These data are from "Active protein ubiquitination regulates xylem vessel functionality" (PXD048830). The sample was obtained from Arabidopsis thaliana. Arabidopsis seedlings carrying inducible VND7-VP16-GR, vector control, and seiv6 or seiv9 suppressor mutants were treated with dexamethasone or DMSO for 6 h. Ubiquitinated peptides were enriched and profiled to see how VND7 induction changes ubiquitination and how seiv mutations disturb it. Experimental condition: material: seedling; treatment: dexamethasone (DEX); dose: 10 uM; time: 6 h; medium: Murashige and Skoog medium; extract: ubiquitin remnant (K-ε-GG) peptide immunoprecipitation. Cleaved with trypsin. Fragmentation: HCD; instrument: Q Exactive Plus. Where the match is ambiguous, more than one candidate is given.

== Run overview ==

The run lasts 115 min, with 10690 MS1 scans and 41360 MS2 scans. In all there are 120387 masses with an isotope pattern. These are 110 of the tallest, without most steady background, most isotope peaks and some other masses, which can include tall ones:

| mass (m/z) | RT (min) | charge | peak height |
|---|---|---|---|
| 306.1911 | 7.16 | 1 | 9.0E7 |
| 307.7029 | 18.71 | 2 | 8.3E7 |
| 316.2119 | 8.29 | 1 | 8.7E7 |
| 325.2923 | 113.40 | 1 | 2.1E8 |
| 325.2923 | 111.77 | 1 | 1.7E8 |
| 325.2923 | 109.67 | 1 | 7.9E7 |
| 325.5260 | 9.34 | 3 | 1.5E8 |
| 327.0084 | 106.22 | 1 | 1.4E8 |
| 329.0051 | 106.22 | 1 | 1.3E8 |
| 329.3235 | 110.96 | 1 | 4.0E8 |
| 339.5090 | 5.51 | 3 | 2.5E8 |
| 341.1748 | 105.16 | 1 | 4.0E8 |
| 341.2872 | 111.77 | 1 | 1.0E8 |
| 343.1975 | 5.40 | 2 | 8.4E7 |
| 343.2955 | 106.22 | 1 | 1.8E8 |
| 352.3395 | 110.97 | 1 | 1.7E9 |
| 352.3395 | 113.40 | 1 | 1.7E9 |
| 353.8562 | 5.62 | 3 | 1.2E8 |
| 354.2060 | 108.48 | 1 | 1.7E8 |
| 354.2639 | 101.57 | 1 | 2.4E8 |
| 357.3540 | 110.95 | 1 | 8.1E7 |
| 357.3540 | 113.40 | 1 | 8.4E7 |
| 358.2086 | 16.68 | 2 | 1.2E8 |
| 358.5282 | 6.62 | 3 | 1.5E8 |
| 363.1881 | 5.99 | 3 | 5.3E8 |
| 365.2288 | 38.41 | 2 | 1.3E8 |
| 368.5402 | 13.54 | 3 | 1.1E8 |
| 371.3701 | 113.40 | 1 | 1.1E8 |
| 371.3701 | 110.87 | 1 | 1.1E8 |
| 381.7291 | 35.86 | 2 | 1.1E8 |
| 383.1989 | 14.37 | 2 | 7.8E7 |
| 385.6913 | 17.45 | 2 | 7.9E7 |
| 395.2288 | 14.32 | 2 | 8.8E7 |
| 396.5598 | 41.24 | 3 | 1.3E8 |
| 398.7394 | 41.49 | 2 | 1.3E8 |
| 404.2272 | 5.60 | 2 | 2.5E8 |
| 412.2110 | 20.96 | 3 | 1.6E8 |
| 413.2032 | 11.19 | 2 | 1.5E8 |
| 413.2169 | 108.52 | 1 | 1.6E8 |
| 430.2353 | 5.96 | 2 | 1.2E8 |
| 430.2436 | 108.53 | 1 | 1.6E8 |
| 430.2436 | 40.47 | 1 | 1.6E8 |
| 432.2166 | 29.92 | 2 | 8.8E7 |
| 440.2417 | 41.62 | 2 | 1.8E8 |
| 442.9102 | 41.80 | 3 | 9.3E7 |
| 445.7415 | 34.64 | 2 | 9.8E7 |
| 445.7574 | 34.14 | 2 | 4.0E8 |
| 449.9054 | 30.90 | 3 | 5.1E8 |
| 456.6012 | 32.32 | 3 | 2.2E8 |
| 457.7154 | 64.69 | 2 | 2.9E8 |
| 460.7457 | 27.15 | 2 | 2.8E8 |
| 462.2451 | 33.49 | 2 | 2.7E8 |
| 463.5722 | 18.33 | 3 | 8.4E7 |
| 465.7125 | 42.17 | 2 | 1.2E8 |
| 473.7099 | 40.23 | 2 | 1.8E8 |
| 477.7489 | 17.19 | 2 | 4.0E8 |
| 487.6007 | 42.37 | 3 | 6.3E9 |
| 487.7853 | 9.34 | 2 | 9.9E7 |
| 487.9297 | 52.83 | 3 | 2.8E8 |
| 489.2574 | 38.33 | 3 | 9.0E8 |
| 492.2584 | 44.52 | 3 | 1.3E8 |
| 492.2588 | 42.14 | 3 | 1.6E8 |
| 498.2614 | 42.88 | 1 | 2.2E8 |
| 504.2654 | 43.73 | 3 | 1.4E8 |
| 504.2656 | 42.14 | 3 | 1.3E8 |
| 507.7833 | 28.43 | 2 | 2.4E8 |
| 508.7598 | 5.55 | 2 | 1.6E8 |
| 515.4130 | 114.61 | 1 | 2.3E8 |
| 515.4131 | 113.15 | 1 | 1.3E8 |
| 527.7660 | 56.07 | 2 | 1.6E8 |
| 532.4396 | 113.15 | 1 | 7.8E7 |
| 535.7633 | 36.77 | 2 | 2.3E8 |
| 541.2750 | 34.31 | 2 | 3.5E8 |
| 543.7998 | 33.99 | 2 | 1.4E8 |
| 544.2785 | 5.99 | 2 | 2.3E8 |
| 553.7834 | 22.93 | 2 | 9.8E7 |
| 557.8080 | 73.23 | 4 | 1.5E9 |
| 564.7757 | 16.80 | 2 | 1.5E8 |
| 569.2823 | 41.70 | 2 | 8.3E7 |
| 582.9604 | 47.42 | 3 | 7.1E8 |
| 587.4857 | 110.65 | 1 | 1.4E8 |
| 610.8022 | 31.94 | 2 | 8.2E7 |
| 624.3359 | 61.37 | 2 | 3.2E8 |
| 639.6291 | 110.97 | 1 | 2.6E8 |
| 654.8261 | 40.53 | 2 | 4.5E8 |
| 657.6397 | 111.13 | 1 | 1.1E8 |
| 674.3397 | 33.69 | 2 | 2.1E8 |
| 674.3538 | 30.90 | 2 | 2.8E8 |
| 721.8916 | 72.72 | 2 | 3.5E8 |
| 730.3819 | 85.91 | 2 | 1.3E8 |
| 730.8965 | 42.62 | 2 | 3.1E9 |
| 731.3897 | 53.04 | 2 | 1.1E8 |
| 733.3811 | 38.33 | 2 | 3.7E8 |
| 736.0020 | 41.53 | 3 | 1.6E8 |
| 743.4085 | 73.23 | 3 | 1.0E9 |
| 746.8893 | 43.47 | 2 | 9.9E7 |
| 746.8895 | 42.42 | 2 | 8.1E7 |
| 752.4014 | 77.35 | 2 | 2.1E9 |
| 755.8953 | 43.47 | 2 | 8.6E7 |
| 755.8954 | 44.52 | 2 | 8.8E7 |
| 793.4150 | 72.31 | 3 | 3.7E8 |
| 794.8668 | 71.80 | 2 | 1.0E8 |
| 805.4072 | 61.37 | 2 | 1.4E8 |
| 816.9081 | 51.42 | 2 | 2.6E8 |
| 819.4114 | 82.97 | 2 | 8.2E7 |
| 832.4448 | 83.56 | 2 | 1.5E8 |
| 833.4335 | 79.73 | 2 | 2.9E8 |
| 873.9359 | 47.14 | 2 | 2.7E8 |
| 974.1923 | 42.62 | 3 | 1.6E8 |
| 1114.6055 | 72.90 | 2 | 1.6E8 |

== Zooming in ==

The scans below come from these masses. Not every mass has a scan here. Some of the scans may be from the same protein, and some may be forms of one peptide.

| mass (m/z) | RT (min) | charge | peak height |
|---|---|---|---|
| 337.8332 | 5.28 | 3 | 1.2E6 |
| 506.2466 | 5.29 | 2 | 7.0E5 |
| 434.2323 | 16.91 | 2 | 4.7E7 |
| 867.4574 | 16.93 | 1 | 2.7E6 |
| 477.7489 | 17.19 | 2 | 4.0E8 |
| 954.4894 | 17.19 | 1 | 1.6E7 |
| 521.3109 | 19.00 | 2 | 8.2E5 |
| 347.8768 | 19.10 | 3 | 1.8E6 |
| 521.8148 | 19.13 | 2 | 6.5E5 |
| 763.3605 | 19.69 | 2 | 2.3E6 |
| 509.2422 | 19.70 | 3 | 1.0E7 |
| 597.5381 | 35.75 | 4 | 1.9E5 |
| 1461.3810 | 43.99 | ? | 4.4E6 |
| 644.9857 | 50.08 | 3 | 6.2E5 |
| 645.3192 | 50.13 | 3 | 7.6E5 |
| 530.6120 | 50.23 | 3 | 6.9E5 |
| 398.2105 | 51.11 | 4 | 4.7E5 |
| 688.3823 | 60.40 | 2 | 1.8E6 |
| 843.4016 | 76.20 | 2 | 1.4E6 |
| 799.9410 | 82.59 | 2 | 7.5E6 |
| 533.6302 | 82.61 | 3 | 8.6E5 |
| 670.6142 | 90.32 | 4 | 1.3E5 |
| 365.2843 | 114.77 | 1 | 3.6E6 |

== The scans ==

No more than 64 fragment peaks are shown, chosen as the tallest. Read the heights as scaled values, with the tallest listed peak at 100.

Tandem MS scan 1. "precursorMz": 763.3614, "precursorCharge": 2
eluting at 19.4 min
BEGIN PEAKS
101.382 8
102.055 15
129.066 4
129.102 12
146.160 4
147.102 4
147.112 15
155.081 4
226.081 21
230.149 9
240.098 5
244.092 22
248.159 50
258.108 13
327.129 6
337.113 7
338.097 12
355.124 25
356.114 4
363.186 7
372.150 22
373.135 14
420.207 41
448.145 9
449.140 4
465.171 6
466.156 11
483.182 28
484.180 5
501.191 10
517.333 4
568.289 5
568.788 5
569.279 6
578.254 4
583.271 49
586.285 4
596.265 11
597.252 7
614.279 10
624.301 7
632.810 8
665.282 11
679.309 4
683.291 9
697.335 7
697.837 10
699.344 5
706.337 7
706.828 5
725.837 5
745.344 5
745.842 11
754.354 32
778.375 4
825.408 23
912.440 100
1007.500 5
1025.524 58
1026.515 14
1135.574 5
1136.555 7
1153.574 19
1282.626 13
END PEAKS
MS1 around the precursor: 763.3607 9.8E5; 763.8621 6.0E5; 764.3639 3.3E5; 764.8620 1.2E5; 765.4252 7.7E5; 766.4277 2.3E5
First choice: ENEQLSK[GG]YGDTK
Probability correct: 99%
Alternative assignments: n/a
Ion assignments:
912.440: y7
1025.524: y8
248.159: y2
583.271: y5
420.207: y4
754.354: parent-H2O++
483.182: b4-H2O
355.124: b3-H2O
825.408: y6
244.092: b2
372.150: internal NEQ
226.081: b2-H2O
1153.574: y9
102.055: a1
147.112: y1
373.135: b3
1282.626: y10
258.108: internal EQ
129.102: y1-H2O
596.265: b5-H2O
614.279: b5
501.191: b4
683.291: b6-H2O
230.149: y2-H2O
632.810: y10-H2O++
363.186: y3
1136.555: y9-NH3
597.252: b5-NH3
568.788: y9-H2O++ isotope
240.098: internal EQ-H2O
568.289: y9-H2O++
1135.574: y9-H2O
578.254: internal K[GG]YGD
586.285: a5

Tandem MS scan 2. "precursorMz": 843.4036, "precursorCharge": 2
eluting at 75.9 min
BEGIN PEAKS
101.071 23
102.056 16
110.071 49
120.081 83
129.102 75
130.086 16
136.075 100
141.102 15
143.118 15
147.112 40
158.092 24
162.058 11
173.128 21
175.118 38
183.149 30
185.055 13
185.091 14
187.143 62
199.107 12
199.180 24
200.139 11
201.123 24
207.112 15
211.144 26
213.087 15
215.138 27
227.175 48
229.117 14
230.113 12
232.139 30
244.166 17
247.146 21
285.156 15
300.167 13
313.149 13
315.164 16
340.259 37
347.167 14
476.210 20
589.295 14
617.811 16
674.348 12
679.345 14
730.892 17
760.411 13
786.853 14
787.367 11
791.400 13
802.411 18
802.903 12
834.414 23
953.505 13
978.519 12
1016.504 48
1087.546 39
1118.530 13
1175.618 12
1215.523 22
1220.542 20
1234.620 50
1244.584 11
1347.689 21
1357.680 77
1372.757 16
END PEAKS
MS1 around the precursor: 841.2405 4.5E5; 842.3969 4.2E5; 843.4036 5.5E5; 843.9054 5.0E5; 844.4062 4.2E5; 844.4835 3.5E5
First choice: unknown

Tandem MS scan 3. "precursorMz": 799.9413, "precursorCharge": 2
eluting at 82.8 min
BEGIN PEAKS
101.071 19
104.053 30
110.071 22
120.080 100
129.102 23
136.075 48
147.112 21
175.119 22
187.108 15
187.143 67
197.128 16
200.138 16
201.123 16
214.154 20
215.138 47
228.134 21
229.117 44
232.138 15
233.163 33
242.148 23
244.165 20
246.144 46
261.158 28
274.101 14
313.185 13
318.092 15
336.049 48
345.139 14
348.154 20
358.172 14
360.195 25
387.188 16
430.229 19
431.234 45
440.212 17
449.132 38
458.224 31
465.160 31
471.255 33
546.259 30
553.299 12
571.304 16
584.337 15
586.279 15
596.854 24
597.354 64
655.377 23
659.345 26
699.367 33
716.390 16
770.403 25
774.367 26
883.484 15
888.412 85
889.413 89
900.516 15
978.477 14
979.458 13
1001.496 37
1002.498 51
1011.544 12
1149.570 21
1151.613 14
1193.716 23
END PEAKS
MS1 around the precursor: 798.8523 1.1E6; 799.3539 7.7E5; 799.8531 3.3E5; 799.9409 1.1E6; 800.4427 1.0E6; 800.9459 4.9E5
First choice: LTGDALQAIDK[GG]LNI
Probability correct: 99%
Alternative assignments: n/a
Ion assignments:
187.143: a2
215.138: b2
246.144: y2
229.117: y2-NH3
699.367: b7
471.255: internal IDK[GG]
458.224: b5
770.403: b8
228.134: y2-H2O
244.165: a3
101.071: immonium Q
430.229: a5
440.212: b5-H2O
571.304: b6
716.390: y5
387.188: b4
197.128: b2-H2O
900.516: y7
584.337: y4-NH3
883.484: b9
274.101: internal TGD
345.139: internal TGDA
313.185: internal ALQ
553.299: b6-H2O
1011.544: y8-NH3

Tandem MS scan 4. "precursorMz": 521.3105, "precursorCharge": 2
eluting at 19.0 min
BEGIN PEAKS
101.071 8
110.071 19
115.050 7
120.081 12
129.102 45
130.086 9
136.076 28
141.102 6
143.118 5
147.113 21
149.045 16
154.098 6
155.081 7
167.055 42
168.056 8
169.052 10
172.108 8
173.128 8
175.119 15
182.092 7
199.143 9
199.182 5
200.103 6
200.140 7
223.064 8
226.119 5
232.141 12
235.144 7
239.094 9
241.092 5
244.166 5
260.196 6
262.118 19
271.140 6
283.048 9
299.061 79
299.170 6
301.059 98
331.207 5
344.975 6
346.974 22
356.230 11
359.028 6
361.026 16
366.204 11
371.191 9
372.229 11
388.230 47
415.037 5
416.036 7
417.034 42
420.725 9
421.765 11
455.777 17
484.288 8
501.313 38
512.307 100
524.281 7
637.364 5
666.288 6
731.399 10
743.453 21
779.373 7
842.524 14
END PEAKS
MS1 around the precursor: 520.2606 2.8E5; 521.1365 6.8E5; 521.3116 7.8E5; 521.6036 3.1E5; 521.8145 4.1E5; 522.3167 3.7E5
First choice: QAVK[GG]LGVGR
Probability correct: 99%
Alternative assignments: n/a
Ion assignments:
512.307: parent-H2O++
388.230: y4
501.313: y5
743.453: y6
175.119: y1
842.524: y7
232.141: y2
421.765: y7++
372.229: y6++
101.071: a1
484.288: y5-NH3
172.108: a2
182.092: b2-H2O
524.281: b4-NH3
200.103: b2
299.170: b3
637.364: b5-NH3
331.207: y3

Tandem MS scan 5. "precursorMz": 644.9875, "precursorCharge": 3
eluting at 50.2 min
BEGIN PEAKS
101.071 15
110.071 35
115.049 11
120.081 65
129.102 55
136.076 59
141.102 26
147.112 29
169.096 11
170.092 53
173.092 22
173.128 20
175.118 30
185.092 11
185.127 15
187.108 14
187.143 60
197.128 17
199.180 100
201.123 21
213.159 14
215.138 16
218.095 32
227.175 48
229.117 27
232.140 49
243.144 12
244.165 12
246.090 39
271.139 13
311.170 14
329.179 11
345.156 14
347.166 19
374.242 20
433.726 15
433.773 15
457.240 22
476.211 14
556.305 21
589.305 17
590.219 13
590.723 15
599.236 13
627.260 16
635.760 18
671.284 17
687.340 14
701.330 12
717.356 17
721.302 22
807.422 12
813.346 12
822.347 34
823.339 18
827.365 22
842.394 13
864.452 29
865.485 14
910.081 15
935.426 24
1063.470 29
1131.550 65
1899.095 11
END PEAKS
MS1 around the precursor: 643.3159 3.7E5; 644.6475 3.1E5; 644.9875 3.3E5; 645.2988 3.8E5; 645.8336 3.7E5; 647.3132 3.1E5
First choice: NMVDVK[GG]PVITEESNDK selected as M+1
Probability correct: 99%
Alternative assignments: n/a
Ion assignments:
1131.550: y10
129.102: y1-H2O
246.090: b2
822.347: y7
218.095: a2
147.112: y1
935.426: y8
721.302: y6
345.156: b3
687.340: y11++

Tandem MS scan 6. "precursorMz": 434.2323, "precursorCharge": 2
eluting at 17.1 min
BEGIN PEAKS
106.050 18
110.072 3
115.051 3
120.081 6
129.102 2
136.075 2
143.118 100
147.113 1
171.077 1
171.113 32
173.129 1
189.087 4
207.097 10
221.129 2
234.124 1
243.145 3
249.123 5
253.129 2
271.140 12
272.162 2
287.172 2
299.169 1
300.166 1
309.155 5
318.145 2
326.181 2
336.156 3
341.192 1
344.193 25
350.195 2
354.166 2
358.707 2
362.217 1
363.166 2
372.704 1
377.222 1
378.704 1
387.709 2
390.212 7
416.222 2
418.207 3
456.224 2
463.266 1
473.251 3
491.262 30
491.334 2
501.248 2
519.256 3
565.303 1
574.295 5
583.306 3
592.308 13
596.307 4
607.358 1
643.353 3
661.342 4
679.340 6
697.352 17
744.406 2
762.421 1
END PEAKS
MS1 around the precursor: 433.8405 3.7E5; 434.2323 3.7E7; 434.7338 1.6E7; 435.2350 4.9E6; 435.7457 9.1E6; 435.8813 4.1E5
First choice: AVTK[GG]FTS
Probability correct: 98%
Alternative assignments: n/a
Ion assignments:
143.118: a2
171.113: b2
491.262: internal TK[GG]F
344.193: internal TK[GG]
106.050: y1
697.352: y5
592.308: internal TK[GG]FT
207.097: y2
390.212: internal K[GG]F
679.340: y5-H2O
120.081: immonium F
249.123: internal FT
596.307: y4
189.087: y2-H2O
643.353: b5-H2O
336.156: y3-H2O
473.251: internal TK[GG]F-H2O
354.166: y3
272.162: b3
221.129: internal FT-CO
744.406: b6-H2O
326.181: internal TK[GG]-H2O
372.704: b6-H2O++
762.421: b6
362.217: internal K[GG]F-CO

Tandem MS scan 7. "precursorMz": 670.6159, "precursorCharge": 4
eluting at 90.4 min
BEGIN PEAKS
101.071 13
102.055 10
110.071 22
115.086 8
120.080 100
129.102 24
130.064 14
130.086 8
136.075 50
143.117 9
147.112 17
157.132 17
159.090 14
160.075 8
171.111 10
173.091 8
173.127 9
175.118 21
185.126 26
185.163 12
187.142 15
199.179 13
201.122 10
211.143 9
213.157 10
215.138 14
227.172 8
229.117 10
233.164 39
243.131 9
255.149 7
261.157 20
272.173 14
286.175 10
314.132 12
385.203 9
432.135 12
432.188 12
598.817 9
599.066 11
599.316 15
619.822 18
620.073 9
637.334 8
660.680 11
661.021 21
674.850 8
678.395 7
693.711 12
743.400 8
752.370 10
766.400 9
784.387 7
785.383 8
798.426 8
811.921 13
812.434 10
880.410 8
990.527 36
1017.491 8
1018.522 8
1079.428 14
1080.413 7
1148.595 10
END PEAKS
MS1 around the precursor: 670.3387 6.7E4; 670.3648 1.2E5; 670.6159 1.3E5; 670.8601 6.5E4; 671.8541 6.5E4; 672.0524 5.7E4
First choice: LATPTDVPFIHK[GG]LIHQMAVFER selected as M+2
Probability correct: 90%
Alternative assignments: n/a
Ion assignments:
120.080: immonium F
990.527: y15++
185.126: b2
110.071: immonium H
175.118: y1
661.021: y15+++ isotope
157.132: a2
599.316: y19++++ 2nd isotope
101.071: immonium Q
811.921: y12++
314.132: internal PTD
693.711: y16+++
660.680: y15+++
599.066: y19++++ isotope
286.175: b3
752.370: y6
102.055: immonium E
598.817: y19++++
743.400: y11++
1017.491: y8

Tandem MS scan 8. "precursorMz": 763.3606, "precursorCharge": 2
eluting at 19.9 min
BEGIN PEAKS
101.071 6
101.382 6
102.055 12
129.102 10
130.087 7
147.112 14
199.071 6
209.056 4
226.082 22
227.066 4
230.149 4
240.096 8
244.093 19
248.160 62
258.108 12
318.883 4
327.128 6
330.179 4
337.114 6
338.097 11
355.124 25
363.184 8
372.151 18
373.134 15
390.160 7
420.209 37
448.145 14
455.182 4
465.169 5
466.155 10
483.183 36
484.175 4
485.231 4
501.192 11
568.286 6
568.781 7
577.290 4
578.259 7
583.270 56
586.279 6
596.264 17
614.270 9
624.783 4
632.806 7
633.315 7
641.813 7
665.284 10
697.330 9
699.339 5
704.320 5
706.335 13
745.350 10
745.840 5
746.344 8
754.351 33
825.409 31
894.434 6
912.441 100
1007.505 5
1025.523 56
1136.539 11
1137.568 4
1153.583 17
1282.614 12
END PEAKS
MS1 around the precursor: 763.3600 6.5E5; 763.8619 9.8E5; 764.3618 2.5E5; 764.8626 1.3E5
Same precursor as scan 1. Recurring here: scan 1's y3, y4, y5, y6, y7, y8, y9 and y10.
First choice: ENEQLSK[GG]YGDTK
Probability correct: 99%
Alternative assignments: n/a
Ion assignments:
912.441: y7
248.160: y2
583.270: y5
1025.523: y8
420.209: y4
483.183: b4-H2O
754.351: parent-H2O++
825.409: y6
355.124: b3-H2O
226.082: b2-H2O
244.093: b2
372.151: internal NEQ
596.264: b5-H2O
1153.583: y9
373.134: b3
147.112: y1
102.055: a1
258.108: internal EQ
1282.614: y10
501.192: b4
129.102: y1-H2O
614.270: b5
240.096: internal EQ-H2O
363.184: y3
641.813: y10++
578.259: internal K[GG]YGD
632.806: y10-H2O++
130.087: y1-NH3
568.781: y9-NH3++
894.434: y7-H2O
568.286: y9-H2O++
101.071: immonium Q
586.279: a5
1007.505: y8-H2O
577.290: y9++
230.149: y2-H2O
330.179: internal SK[GG]
485.231: internal NEQL
227.066: b2-NH3

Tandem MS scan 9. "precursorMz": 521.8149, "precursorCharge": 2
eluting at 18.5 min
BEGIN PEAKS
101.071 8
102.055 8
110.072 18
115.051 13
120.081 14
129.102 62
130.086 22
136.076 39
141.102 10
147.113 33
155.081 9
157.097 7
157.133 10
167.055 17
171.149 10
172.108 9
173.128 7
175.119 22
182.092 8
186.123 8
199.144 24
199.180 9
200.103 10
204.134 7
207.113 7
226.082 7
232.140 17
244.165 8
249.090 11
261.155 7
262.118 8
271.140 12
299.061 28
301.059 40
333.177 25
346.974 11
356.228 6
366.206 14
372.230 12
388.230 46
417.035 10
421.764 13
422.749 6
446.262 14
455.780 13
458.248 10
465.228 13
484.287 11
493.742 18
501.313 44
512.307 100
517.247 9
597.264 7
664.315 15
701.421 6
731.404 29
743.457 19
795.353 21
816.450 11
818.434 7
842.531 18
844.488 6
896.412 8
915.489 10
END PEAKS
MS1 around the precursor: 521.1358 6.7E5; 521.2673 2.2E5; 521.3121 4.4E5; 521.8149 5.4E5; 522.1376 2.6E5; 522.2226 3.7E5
First choice: QAVK[GG]LGVGR selected as M+1
Probability correct: 99%
Alternative assignments: n/a
Ion assignments:
512.307: parent-H2O++
388.230: y4
501.313: y5
175.119: y1
743.457: y6
232.140: y2
421.764: y7++
372.230: y6++
484.287: y5-NH3
200.103: b2
172.108: a2
182.092: b2-H2O
101.071: a1

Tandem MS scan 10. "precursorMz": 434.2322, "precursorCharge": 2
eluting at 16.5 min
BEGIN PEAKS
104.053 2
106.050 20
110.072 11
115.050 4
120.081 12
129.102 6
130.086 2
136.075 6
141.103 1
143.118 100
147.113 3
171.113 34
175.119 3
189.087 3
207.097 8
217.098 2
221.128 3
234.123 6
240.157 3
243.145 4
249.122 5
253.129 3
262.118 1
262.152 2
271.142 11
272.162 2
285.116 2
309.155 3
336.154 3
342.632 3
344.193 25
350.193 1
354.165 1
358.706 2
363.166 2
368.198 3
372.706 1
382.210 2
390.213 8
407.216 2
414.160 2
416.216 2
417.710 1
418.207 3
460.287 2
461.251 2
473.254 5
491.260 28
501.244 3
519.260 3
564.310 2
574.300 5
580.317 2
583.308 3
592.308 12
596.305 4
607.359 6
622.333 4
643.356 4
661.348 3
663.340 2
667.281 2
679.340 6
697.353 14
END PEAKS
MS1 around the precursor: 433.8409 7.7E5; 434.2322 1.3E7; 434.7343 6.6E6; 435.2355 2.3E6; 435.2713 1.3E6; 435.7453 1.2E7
The same precursor as scan 6. Recurring here: that scan's b2, b3, y1, y2, y3, y4 and y5.
First choice: AVTK[GG]FTS
Probability correct: 98%
Alternative assignments: n/a
Ion assignments:
143.118: a2
171.113: b2
491.260: internal TK[GG]F
344.193: internal TK[GG]
106.050: y1
697.353: y5
592.308: internal TK[GG]FT
120.081: immonium F
207.097: y2
390.213: internal K[GG]F
679.340: y5-H2O
473.254: internal TK[GG]F-H2O
249.122: internal FT
643.356: b5-H2O
596.305: y4
221.128: internal FT-CO
189.087: y2-H2O
336.154: y3-H2O
272.162: b3
354.165: y3
372.706: b6-H2O++

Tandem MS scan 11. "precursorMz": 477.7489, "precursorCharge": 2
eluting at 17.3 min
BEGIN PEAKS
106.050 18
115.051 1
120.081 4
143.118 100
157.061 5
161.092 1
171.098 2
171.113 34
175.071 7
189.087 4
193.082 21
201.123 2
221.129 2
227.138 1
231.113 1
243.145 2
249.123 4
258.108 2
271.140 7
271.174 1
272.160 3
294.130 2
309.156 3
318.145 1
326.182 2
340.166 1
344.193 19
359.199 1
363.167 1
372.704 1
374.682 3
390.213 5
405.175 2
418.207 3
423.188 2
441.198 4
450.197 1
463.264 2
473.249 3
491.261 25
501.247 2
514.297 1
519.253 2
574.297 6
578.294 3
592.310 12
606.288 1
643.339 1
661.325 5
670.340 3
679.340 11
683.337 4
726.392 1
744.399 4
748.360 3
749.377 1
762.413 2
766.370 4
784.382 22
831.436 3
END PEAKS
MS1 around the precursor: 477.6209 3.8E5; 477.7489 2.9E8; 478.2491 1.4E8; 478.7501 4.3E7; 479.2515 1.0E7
Compared with scan 6, this peptide measures about 87.03 Da heavier. The peaks in common include scan 6's b2, b3, b6 and y1. Moved by the same mass: that scan's y2 to 294.130 (y3 here), y3 to 441.198 (y4 here), y4 to 683.337 (y5 here), y5 to 784.382 (y6 here).
First choice: AVTK[GG]FTSS
Probability correct: 99%
Alternative assignments: n/a
Ion assignments:
143.118: a2
171.113: b2
491.261: internal TK[GG]F
784.382: y6
193.082: y2
344.193: internal TK[GG]
106.050: y1
592.310: internal TK[GG]FT
175.071: y2-H2O
390.213: internal K[GG]F
120.081: immonium F
249.123: internal FT
683.337: y5
744.399: b6-H2O
766.370: y6-H2O
189.087: internal TS
441.198: y4
578.294: internal K[GG]FTS
272.160: b3
473.249: internal TK[GG]F-H2O
831.436: b7-H2O
294.130: y3
423.188: y4-H2O
762.413: b6
221.129: internal FT-CO
201.123: internal VT
326.182: internal TK[GG]-H2O
161.092: internal TS-CO
231.113: internal FT-H2O
514.297: b4
372.704: b6-H2O++

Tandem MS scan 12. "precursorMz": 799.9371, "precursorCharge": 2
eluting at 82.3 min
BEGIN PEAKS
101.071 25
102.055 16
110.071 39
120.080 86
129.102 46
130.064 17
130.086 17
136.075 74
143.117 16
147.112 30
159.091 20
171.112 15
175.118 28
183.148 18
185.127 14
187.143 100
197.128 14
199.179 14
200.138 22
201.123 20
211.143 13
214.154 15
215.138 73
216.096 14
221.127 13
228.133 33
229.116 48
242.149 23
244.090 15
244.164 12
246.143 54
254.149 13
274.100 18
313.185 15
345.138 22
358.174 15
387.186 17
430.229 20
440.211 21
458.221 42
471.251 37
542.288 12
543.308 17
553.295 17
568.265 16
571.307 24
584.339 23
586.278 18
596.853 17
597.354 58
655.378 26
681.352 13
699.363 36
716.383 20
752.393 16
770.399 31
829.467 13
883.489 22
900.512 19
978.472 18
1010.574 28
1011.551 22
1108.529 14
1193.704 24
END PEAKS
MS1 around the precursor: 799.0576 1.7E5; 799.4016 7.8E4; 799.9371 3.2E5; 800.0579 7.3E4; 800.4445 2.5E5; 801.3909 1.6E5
The same precursor as scan 3. Recurring here: scan 3's b5, b6, b7, b8, b9, y2, y5 and y7.
First choice: LTGDALQAIDK[GG]LNI
Probability correct: 90%
Alternative assignments: n/a
Ion assignments:
187.143: a2
215.138: b2
246.143: y2
229.116: y2-NH3
458.221: b5
471.251: internal IDK[GG]
699.363: b7
228.133: y2-H2O
770.399: b8
101.071: immonium Q
571.307: b6
242.149: internal LQ
584.339: y4-NH3
883.489: b9
345.138: internal TGDA
1011.551: y8-NH3
440.211: b5-H2O
716.383: y5
430.229: a5
900.512: y7
274.100: internal TGD
543.308: a6
387.186: b4
553.295: b6-H2O
752.393: b8-H2O
244.090: internal GDA
313.185: internal ALQ
214.154: internal LQ-CO
197.128: b2-H2O
185.127: internal AL
681.352: b7-H2O
254.149: b3-H2O
829.467: y6
542.288: internal AIDK[GG]
244.164: a3

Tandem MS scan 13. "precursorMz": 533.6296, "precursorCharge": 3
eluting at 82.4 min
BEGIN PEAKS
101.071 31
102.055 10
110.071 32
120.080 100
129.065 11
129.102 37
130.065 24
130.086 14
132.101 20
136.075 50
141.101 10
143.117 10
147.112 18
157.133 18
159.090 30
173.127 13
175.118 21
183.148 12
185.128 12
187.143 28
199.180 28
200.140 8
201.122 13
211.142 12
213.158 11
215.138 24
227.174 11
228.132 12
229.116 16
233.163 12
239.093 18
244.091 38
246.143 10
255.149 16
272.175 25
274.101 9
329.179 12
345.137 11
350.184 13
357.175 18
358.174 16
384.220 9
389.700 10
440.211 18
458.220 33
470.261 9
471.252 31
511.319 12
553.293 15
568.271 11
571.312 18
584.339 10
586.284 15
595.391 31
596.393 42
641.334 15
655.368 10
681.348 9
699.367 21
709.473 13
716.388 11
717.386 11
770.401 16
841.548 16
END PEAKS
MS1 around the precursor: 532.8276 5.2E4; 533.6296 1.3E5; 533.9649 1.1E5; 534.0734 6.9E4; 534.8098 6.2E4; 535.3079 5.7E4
The same neutral mass as scan 3, in a different charge state and at about the same time. Shared peaks include that scan's b2, b5, b6, b7, b8, y2 and y5.
First choice: LTGDALQAIDK[GG]LNI
Probability correct: 99%
Alternative assignments: n/a
Ion assignments:
458.220: b5
471.252: internal IDK[GG]
101.071: immonium Q
187.143: a2
215.138: b2
699.367: b7
132.101: y1
440.211: b5-H2O
571.312: b6
229.116: y2-NH3
770.401: b8
553.293: b6-H2O
350.184: y5-NH3++
228.132: y2-H2O
345.137: internal TGDA
716.388: y5
246.143: y2
584.339: y4-NH3
681.348: b7-H2O
384.220: internal ALQA
274.101: internal TGD
Looks chimeric with: DAGLLPLLPR, 2+, precursor 532.83. Ions: y1 175.118, b3 244.091, b4 357.175, b5 470.261, y5 595.391

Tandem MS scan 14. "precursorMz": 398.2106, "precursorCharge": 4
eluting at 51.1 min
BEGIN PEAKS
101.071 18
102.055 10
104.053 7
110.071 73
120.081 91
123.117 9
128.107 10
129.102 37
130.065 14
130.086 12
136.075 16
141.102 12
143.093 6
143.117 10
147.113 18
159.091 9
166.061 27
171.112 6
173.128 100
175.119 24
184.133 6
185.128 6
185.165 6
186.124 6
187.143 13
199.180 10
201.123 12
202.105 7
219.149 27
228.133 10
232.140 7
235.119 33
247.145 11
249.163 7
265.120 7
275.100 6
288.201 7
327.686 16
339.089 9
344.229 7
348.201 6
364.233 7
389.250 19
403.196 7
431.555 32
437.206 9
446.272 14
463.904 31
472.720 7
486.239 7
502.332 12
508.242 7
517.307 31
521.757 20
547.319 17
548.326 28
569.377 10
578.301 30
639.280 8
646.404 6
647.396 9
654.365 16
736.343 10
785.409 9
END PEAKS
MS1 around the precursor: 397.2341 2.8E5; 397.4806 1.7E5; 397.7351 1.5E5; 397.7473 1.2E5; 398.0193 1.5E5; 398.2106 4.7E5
First choice: TVPHLADAMHAAVTR
Probability correct: 99%
Alternative assignments: n/a
Ion assignments:
173.128: a2
110.071: immonium H
235.119: internal PH
431.555: y12+++
463.904: y13+++
517.307: y5
578.301: y11++
548.326: b5
175.119: y1
521.757: y10++
327.686: y6++
654.365: y6
446.272: y4
201.123: b2
143.117: internal AV-CO
785.409: y7
486.239: y9++
104.053: immonium M
171.112: internal AV
185.128: internal LA
348.201: internal PHL

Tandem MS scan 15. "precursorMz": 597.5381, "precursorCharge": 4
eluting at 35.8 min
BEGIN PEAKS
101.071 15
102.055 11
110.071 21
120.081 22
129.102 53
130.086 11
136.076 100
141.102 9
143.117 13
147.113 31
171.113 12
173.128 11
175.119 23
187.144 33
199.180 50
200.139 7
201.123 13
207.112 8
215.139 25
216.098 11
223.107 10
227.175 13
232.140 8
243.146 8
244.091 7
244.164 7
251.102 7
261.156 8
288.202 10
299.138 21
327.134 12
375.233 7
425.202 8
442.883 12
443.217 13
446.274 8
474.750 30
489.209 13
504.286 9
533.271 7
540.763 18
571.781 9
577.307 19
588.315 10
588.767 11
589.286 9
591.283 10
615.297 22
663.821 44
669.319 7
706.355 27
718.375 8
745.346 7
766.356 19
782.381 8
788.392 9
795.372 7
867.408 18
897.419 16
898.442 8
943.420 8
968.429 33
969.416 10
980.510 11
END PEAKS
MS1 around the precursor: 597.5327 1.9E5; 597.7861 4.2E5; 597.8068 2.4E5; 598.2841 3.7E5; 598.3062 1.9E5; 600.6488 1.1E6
First choice: TPPTNASLDYPSADSEHVSK[GG]R selected as M+1
Probability correct: 90%
Alternative assignments: n/a
Ion assignments:
136.076: immonium Y
663.821: y11++
175.119: y1
615.297: y10++
110.071: immonium H
897.419: b9
443.217: y11+++ isotope
442.883: y11+++
171.113: a2
102.055: immonium E
571.781: y9++
504.286: y3
745.346: y12++
669.319: b7

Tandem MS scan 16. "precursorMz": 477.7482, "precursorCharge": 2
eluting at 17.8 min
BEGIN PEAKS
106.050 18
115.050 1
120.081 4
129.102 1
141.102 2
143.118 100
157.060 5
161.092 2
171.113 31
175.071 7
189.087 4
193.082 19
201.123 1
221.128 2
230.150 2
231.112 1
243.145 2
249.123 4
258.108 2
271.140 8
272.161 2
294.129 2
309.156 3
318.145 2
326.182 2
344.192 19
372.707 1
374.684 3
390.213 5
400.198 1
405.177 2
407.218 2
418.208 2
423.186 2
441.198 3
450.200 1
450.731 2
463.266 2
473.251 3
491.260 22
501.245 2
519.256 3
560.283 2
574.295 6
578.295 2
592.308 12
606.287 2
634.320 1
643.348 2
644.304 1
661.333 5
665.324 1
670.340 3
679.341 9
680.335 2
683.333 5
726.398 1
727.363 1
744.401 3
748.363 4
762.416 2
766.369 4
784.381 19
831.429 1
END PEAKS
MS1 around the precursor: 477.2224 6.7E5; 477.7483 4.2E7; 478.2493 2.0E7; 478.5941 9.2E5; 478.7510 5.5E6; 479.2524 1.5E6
Same precursor as scan 11. Recurring here: that scan's b3, b6, y1, y2, y3, y4, y5 and y6.
First choice: AVTK[GG]FTSS
Probability correct: 99%
Alternative assignments: n/a
Ion assignments:
143.118: a2
171.113: b2
491.260: internal TK[GG]F
193.082: y2
784.381: y6
344.192: internal TK[GG]
106.050: y1
592.308: internal TK[GG]FT
175.071: y2-H2O
683.333: y5
390.213: internal K[GG]F
189.087: internal TS
120.081: immonium F
766.369: y6-H2O
249.123: internal FT
473.251: internal TK[GG]F-H2O
441.198: y4
744.401: b6-H2O
643.348: b5-H2O
294.129: y3
272.161: b3
221.128: internal FT-CO
161.092: internal TS-CO
326.182: internal TK[GG]-H2O
762.416: b6
578.295: internal K[GG]FTS
423.186: y4-H2O
665.324: y5-H2O
231.112: internal FT-H2O
831.429: b7-H2O
372.707: b6-H2O++
201.123: internal VT

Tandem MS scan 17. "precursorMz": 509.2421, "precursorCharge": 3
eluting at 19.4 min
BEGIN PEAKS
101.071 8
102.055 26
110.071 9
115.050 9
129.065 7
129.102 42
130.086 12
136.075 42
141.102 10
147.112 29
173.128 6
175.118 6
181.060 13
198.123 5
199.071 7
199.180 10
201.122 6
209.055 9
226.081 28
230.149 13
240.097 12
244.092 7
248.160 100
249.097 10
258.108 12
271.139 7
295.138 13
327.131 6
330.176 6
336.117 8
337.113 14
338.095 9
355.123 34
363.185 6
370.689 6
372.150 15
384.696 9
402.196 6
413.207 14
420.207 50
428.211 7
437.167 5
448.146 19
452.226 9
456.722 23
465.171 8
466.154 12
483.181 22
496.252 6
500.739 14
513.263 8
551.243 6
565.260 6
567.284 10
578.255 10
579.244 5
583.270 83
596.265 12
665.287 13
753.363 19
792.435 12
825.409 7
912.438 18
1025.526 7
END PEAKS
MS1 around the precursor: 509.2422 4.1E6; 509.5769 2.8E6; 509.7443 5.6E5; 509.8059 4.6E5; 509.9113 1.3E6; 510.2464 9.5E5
Same neutral mass as scan 8, at another charge. The peaks in common include scan 8's y1, y2, y3, y4, y5, y6, y7 and y8.
First choice: ENEQLSK[GG]YGDTK
Probability correct: 99%
Alternative assignments: n/a
Ion assignments:
248.160: y2
583.270: y5
420.207: y4
129.102: y1-H2O
136.075: immonium Y
355.123: b3-H2O
147.112: y1
226.081: b2-H2O
102.055: a1
456.722: y7++
483.181: b4-H2O
912.438: y7
372.150: internal NEQ
413.207: y6++
230.149: y2-H2O
258.108: internal EQ
130.086: y1-NH3
240.097: internal EQ-H2O
596.265: b5-H2O
578.255: internal K[GG]YGD
513.263: y8++
101.071: immonium Q
336.117: internal YGD
244.092: b2
428.211: y10+++
825.409: y6
1025.526: y8
402.196: y4-H2O
330.176: internal SK[GG]
173.128: internal LS-CO
201.122: internal LS
565.260: y5-H2O
363.185: y3
437.167: internal YGDT

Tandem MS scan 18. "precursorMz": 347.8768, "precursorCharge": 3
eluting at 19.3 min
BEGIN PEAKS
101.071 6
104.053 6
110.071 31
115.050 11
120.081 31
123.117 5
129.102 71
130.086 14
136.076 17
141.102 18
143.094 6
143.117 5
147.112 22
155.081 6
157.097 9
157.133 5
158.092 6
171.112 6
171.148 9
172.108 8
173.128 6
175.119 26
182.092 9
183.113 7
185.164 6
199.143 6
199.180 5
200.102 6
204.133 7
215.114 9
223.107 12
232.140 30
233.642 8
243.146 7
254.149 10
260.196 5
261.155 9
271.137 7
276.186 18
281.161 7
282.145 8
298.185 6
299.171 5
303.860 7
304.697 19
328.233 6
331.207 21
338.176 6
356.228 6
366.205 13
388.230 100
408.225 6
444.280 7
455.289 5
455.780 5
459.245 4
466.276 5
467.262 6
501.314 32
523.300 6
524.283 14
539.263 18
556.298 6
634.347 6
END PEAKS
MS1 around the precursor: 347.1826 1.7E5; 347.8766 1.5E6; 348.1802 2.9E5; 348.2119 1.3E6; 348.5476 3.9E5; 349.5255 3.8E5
Same neutral mass as scan 4, in a different charge state and at about the same time. Recurring here: that scan's b2, b3, y1, y2, y3, y4 and y5.
First choice: QAVK[GG]LGVGR
Probability correct: 99%
Alternative assignments: n/a
Ion assignments:
388.230: y4
501.314: y5
232.140: y2
175.119: y1
331.207: y3
524.283: b4-NH3
215.114: y2-NH3
182.092: b2-H2O
282.145: b3-NH3
172.108: a2
281.161: b3-H2O
101.071: a1
200.102: b2
158.092: y1-NH3
523.300: b4-H2O
299.171: b3

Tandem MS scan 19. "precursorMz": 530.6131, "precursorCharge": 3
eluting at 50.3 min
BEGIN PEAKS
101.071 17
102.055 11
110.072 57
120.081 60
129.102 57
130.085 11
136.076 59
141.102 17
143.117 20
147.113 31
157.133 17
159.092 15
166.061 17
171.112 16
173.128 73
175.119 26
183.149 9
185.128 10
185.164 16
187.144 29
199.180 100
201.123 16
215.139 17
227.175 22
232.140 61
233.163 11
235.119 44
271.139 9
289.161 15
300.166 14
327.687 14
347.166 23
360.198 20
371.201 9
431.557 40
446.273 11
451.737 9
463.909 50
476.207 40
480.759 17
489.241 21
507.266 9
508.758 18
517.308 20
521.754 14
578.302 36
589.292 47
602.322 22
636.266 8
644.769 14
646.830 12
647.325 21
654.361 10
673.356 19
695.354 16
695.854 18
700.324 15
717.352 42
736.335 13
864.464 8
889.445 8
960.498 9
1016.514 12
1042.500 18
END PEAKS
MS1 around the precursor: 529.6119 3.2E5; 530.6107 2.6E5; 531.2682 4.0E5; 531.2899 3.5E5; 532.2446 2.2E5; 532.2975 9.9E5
The same neutral mass as scan 14, at another charge. Shared peaks include that scan's y4, y5, y6, y6++, y10++, y11++, y12+++ and y13+++.
First choice: TVPHLADAMHAAVTR
Probability correct: 99%
Alternative assignments: n/a
Ion assignments:
173.128: a2
110.072: immonium H
463.909: y13+++
431.557: y12+++
578.302: y11++
175.119: y1
517.308: y5
1042.500: y10
695.854: y13++ isotope
201.123: b2
695.354: y13++
327.687: y6++
521.754: y10++
646.830: y12++
446.273: y4
654.361: y6

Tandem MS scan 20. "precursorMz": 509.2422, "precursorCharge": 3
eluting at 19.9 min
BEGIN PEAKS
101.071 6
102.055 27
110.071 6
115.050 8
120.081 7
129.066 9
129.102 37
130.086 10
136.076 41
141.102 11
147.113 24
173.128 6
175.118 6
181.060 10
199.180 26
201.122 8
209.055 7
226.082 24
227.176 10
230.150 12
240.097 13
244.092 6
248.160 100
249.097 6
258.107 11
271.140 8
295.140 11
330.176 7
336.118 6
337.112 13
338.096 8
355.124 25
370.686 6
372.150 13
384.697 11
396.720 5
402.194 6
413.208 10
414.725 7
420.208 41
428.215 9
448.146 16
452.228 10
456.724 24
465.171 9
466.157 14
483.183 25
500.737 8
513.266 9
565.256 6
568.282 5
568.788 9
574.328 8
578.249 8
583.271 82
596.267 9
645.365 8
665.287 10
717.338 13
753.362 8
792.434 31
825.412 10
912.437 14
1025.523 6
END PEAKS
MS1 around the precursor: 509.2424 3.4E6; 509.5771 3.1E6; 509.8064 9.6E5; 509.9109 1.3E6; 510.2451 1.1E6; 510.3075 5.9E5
Same precursor as scan 17. The peaks in common include that scan's y5, y6, y6++, y7, y7++, y8, y8++ and y10+++.
First choice: ENEQLSK[GG]YGDTK
Probability correct: 99%
Alternative assignments: n/a
Ion assignments:
248.160: y2
583.271: y5
136.076: immonium Y
420.208: y4
129.102: y1-H2O
102.055: a1
483.183: b4-H2O
355.124: b3-H2O
226.082: b2-H2O
147.113: y1
456.724: y7++
912.437: y7
240.097: internal EQ-H2O
372.150: internal NEQ
230.150: y2-H2O
258.107: internal EQ
825.412: y6
130.086: y1-NH3
413.208: y6++
428.215: y10+++
513.266: y8++
596.267: b5-H2O
201.122: internal LS
330.176: internal SK[GG]
402.194: y4-H2O
1025.523: y8
173.128: internal LS-CO
244.092: b2
101.071: immonium Q
336.118: internal YGD
565.256: y5-H2O

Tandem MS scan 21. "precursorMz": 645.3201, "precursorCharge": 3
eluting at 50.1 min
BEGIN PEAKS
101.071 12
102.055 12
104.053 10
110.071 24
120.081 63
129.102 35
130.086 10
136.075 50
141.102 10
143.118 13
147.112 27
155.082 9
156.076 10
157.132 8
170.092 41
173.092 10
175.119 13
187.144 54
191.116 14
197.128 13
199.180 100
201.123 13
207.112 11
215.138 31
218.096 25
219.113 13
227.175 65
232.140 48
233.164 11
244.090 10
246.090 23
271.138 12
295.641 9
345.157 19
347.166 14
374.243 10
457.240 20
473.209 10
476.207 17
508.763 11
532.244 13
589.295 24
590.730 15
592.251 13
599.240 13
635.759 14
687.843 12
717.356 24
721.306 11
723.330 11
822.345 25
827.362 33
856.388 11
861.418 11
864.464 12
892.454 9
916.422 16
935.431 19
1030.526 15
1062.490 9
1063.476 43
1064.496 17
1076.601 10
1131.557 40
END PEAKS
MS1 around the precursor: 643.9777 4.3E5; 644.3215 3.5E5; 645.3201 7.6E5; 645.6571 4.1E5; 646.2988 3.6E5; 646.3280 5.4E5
First choice: NMVDVK[GG]PVITEESNDK selected as M+2
Probability correct: 99%
Alternative assignments: n/a
Ion assignments:
1131.557: y10
129.102: y1-H2O
147.112: y1
218.096: a2
822.345: y7
246.090: b2
935.431: y8
345.157: b3
592.251: y5
102.055: immonium E
721.306: y6
104.053: immonium M
130.086: y1-NH3

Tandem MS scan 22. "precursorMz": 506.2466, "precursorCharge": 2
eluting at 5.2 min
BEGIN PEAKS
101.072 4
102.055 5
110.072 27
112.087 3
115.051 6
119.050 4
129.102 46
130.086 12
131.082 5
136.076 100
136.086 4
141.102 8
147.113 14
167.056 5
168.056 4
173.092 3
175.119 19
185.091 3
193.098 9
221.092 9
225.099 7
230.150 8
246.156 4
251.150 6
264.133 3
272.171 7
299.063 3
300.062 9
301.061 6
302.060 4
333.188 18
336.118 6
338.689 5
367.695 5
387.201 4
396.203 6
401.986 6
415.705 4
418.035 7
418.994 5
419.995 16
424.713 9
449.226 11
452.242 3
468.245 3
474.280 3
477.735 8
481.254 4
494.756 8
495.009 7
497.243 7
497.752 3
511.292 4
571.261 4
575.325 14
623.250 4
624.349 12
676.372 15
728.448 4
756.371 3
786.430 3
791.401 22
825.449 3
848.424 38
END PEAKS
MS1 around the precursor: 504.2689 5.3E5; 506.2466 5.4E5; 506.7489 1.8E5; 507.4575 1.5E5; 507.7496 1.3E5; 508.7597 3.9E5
First choice: YGDTK[GG]SAR
Probability correct: 99%
Alternative assignments: n/a
Ion assignments:
136.076: immonium Y
848.424: y7
791.401: y6
175.119: y1
333.188: y3
676.372: y5
575.325: y4
221.092: b2
424.713: y7++
193.098: a2
497.243: parent-H2O++
396.203: y6++
336.118: b3
338.689: y5++
387.201: y6-H2O++
415.705: y7-H2O++
246.156: y2
112.087: immonium R-NH3

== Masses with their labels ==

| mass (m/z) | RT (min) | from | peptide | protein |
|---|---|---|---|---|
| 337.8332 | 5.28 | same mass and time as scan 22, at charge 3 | YGDTK[GG]SAR | TPL (or a close relative) |
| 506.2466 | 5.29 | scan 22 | YGDTK[GG]SAR | TPL (or a close relative) |
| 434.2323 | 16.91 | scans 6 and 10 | AVTK[GG]FTS | At2g28720 (or a close relative) |
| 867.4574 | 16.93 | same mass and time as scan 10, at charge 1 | AVTK[GG]FTS | At2g28720 (or a close relative) |
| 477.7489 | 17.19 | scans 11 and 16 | AVTK[GG]FTSS | At2g28720 (or a close relative) |
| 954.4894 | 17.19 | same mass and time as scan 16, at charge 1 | AVTK[GG]FTSS | At2g28720 (or a close relative) |
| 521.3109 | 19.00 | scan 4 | QAVK[GG]LGVGR | NATA1 |
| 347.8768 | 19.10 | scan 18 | QAVK[GG]LGVGR | NATA1 |
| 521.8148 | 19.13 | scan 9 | QAVK[GG]LGVGR selected as M+1 | NATA1 |
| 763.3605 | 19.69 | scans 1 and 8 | ENEQLSK[GG]YGDTK | TPL (or a close relative) |
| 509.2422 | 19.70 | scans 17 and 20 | ENEQLSK[GG]YGDTK | TPL (or a close relative) |
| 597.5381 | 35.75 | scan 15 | TPPTNASLDYPSADSEHVSK[GG]R selected as M+1 | TPL |
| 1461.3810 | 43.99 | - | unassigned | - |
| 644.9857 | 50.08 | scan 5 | NMVDVK[GG]PVITEESNDK selected as M+1 | TPL (or a close relative) |
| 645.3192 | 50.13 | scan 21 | NMVDVK[GG]PVITEESNDK selected as M+2 | TPL (or a close relative) |
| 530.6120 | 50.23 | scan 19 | TVPHLADAMHAAVTR | ASP2 |
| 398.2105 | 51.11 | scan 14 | TVPHLADAMHAAVTR | ASP2 |
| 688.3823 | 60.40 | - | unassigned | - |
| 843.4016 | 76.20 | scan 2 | unassigned | - |
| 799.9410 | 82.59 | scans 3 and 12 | LTGDALQAIDK[GG]LNI | NATA1 |
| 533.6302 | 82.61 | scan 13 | LTGDALQAIDK[GG]LNI | NATA1 |
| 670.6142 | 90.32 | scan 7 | LATPTDVPFIHK[GG]LIHQMAVFER selected as M+2 | NATA1 |
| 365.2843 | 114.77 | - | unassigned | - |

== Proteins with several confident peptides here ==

- Scans 1, 5, 8, 15, 17, 20, 21 and 22: 4 peptides of Protein TOPLESS (TPL, Q94AI7). These scans cover residues 126-140, 286-306 and 727-742 of its 1131 residues. 3 of the peptides could also come from a close relative.
- Scans 3, 4, 7, 9, 12, 13 and 18: 3 peptides of L-ornithine N5-acetyltransferase NATA1 (NATA1, Q9ZV05). These scans cover residues 29-50, 175-183 and 215-228 of its 228 residues.
- Scans 6, 10, 11 and 16: 2 peptides of Histone H2B.3 (At2g28720, Q9SI96). These scans cover residues 144-151 of its 151 residues. Each could also come from a close relative.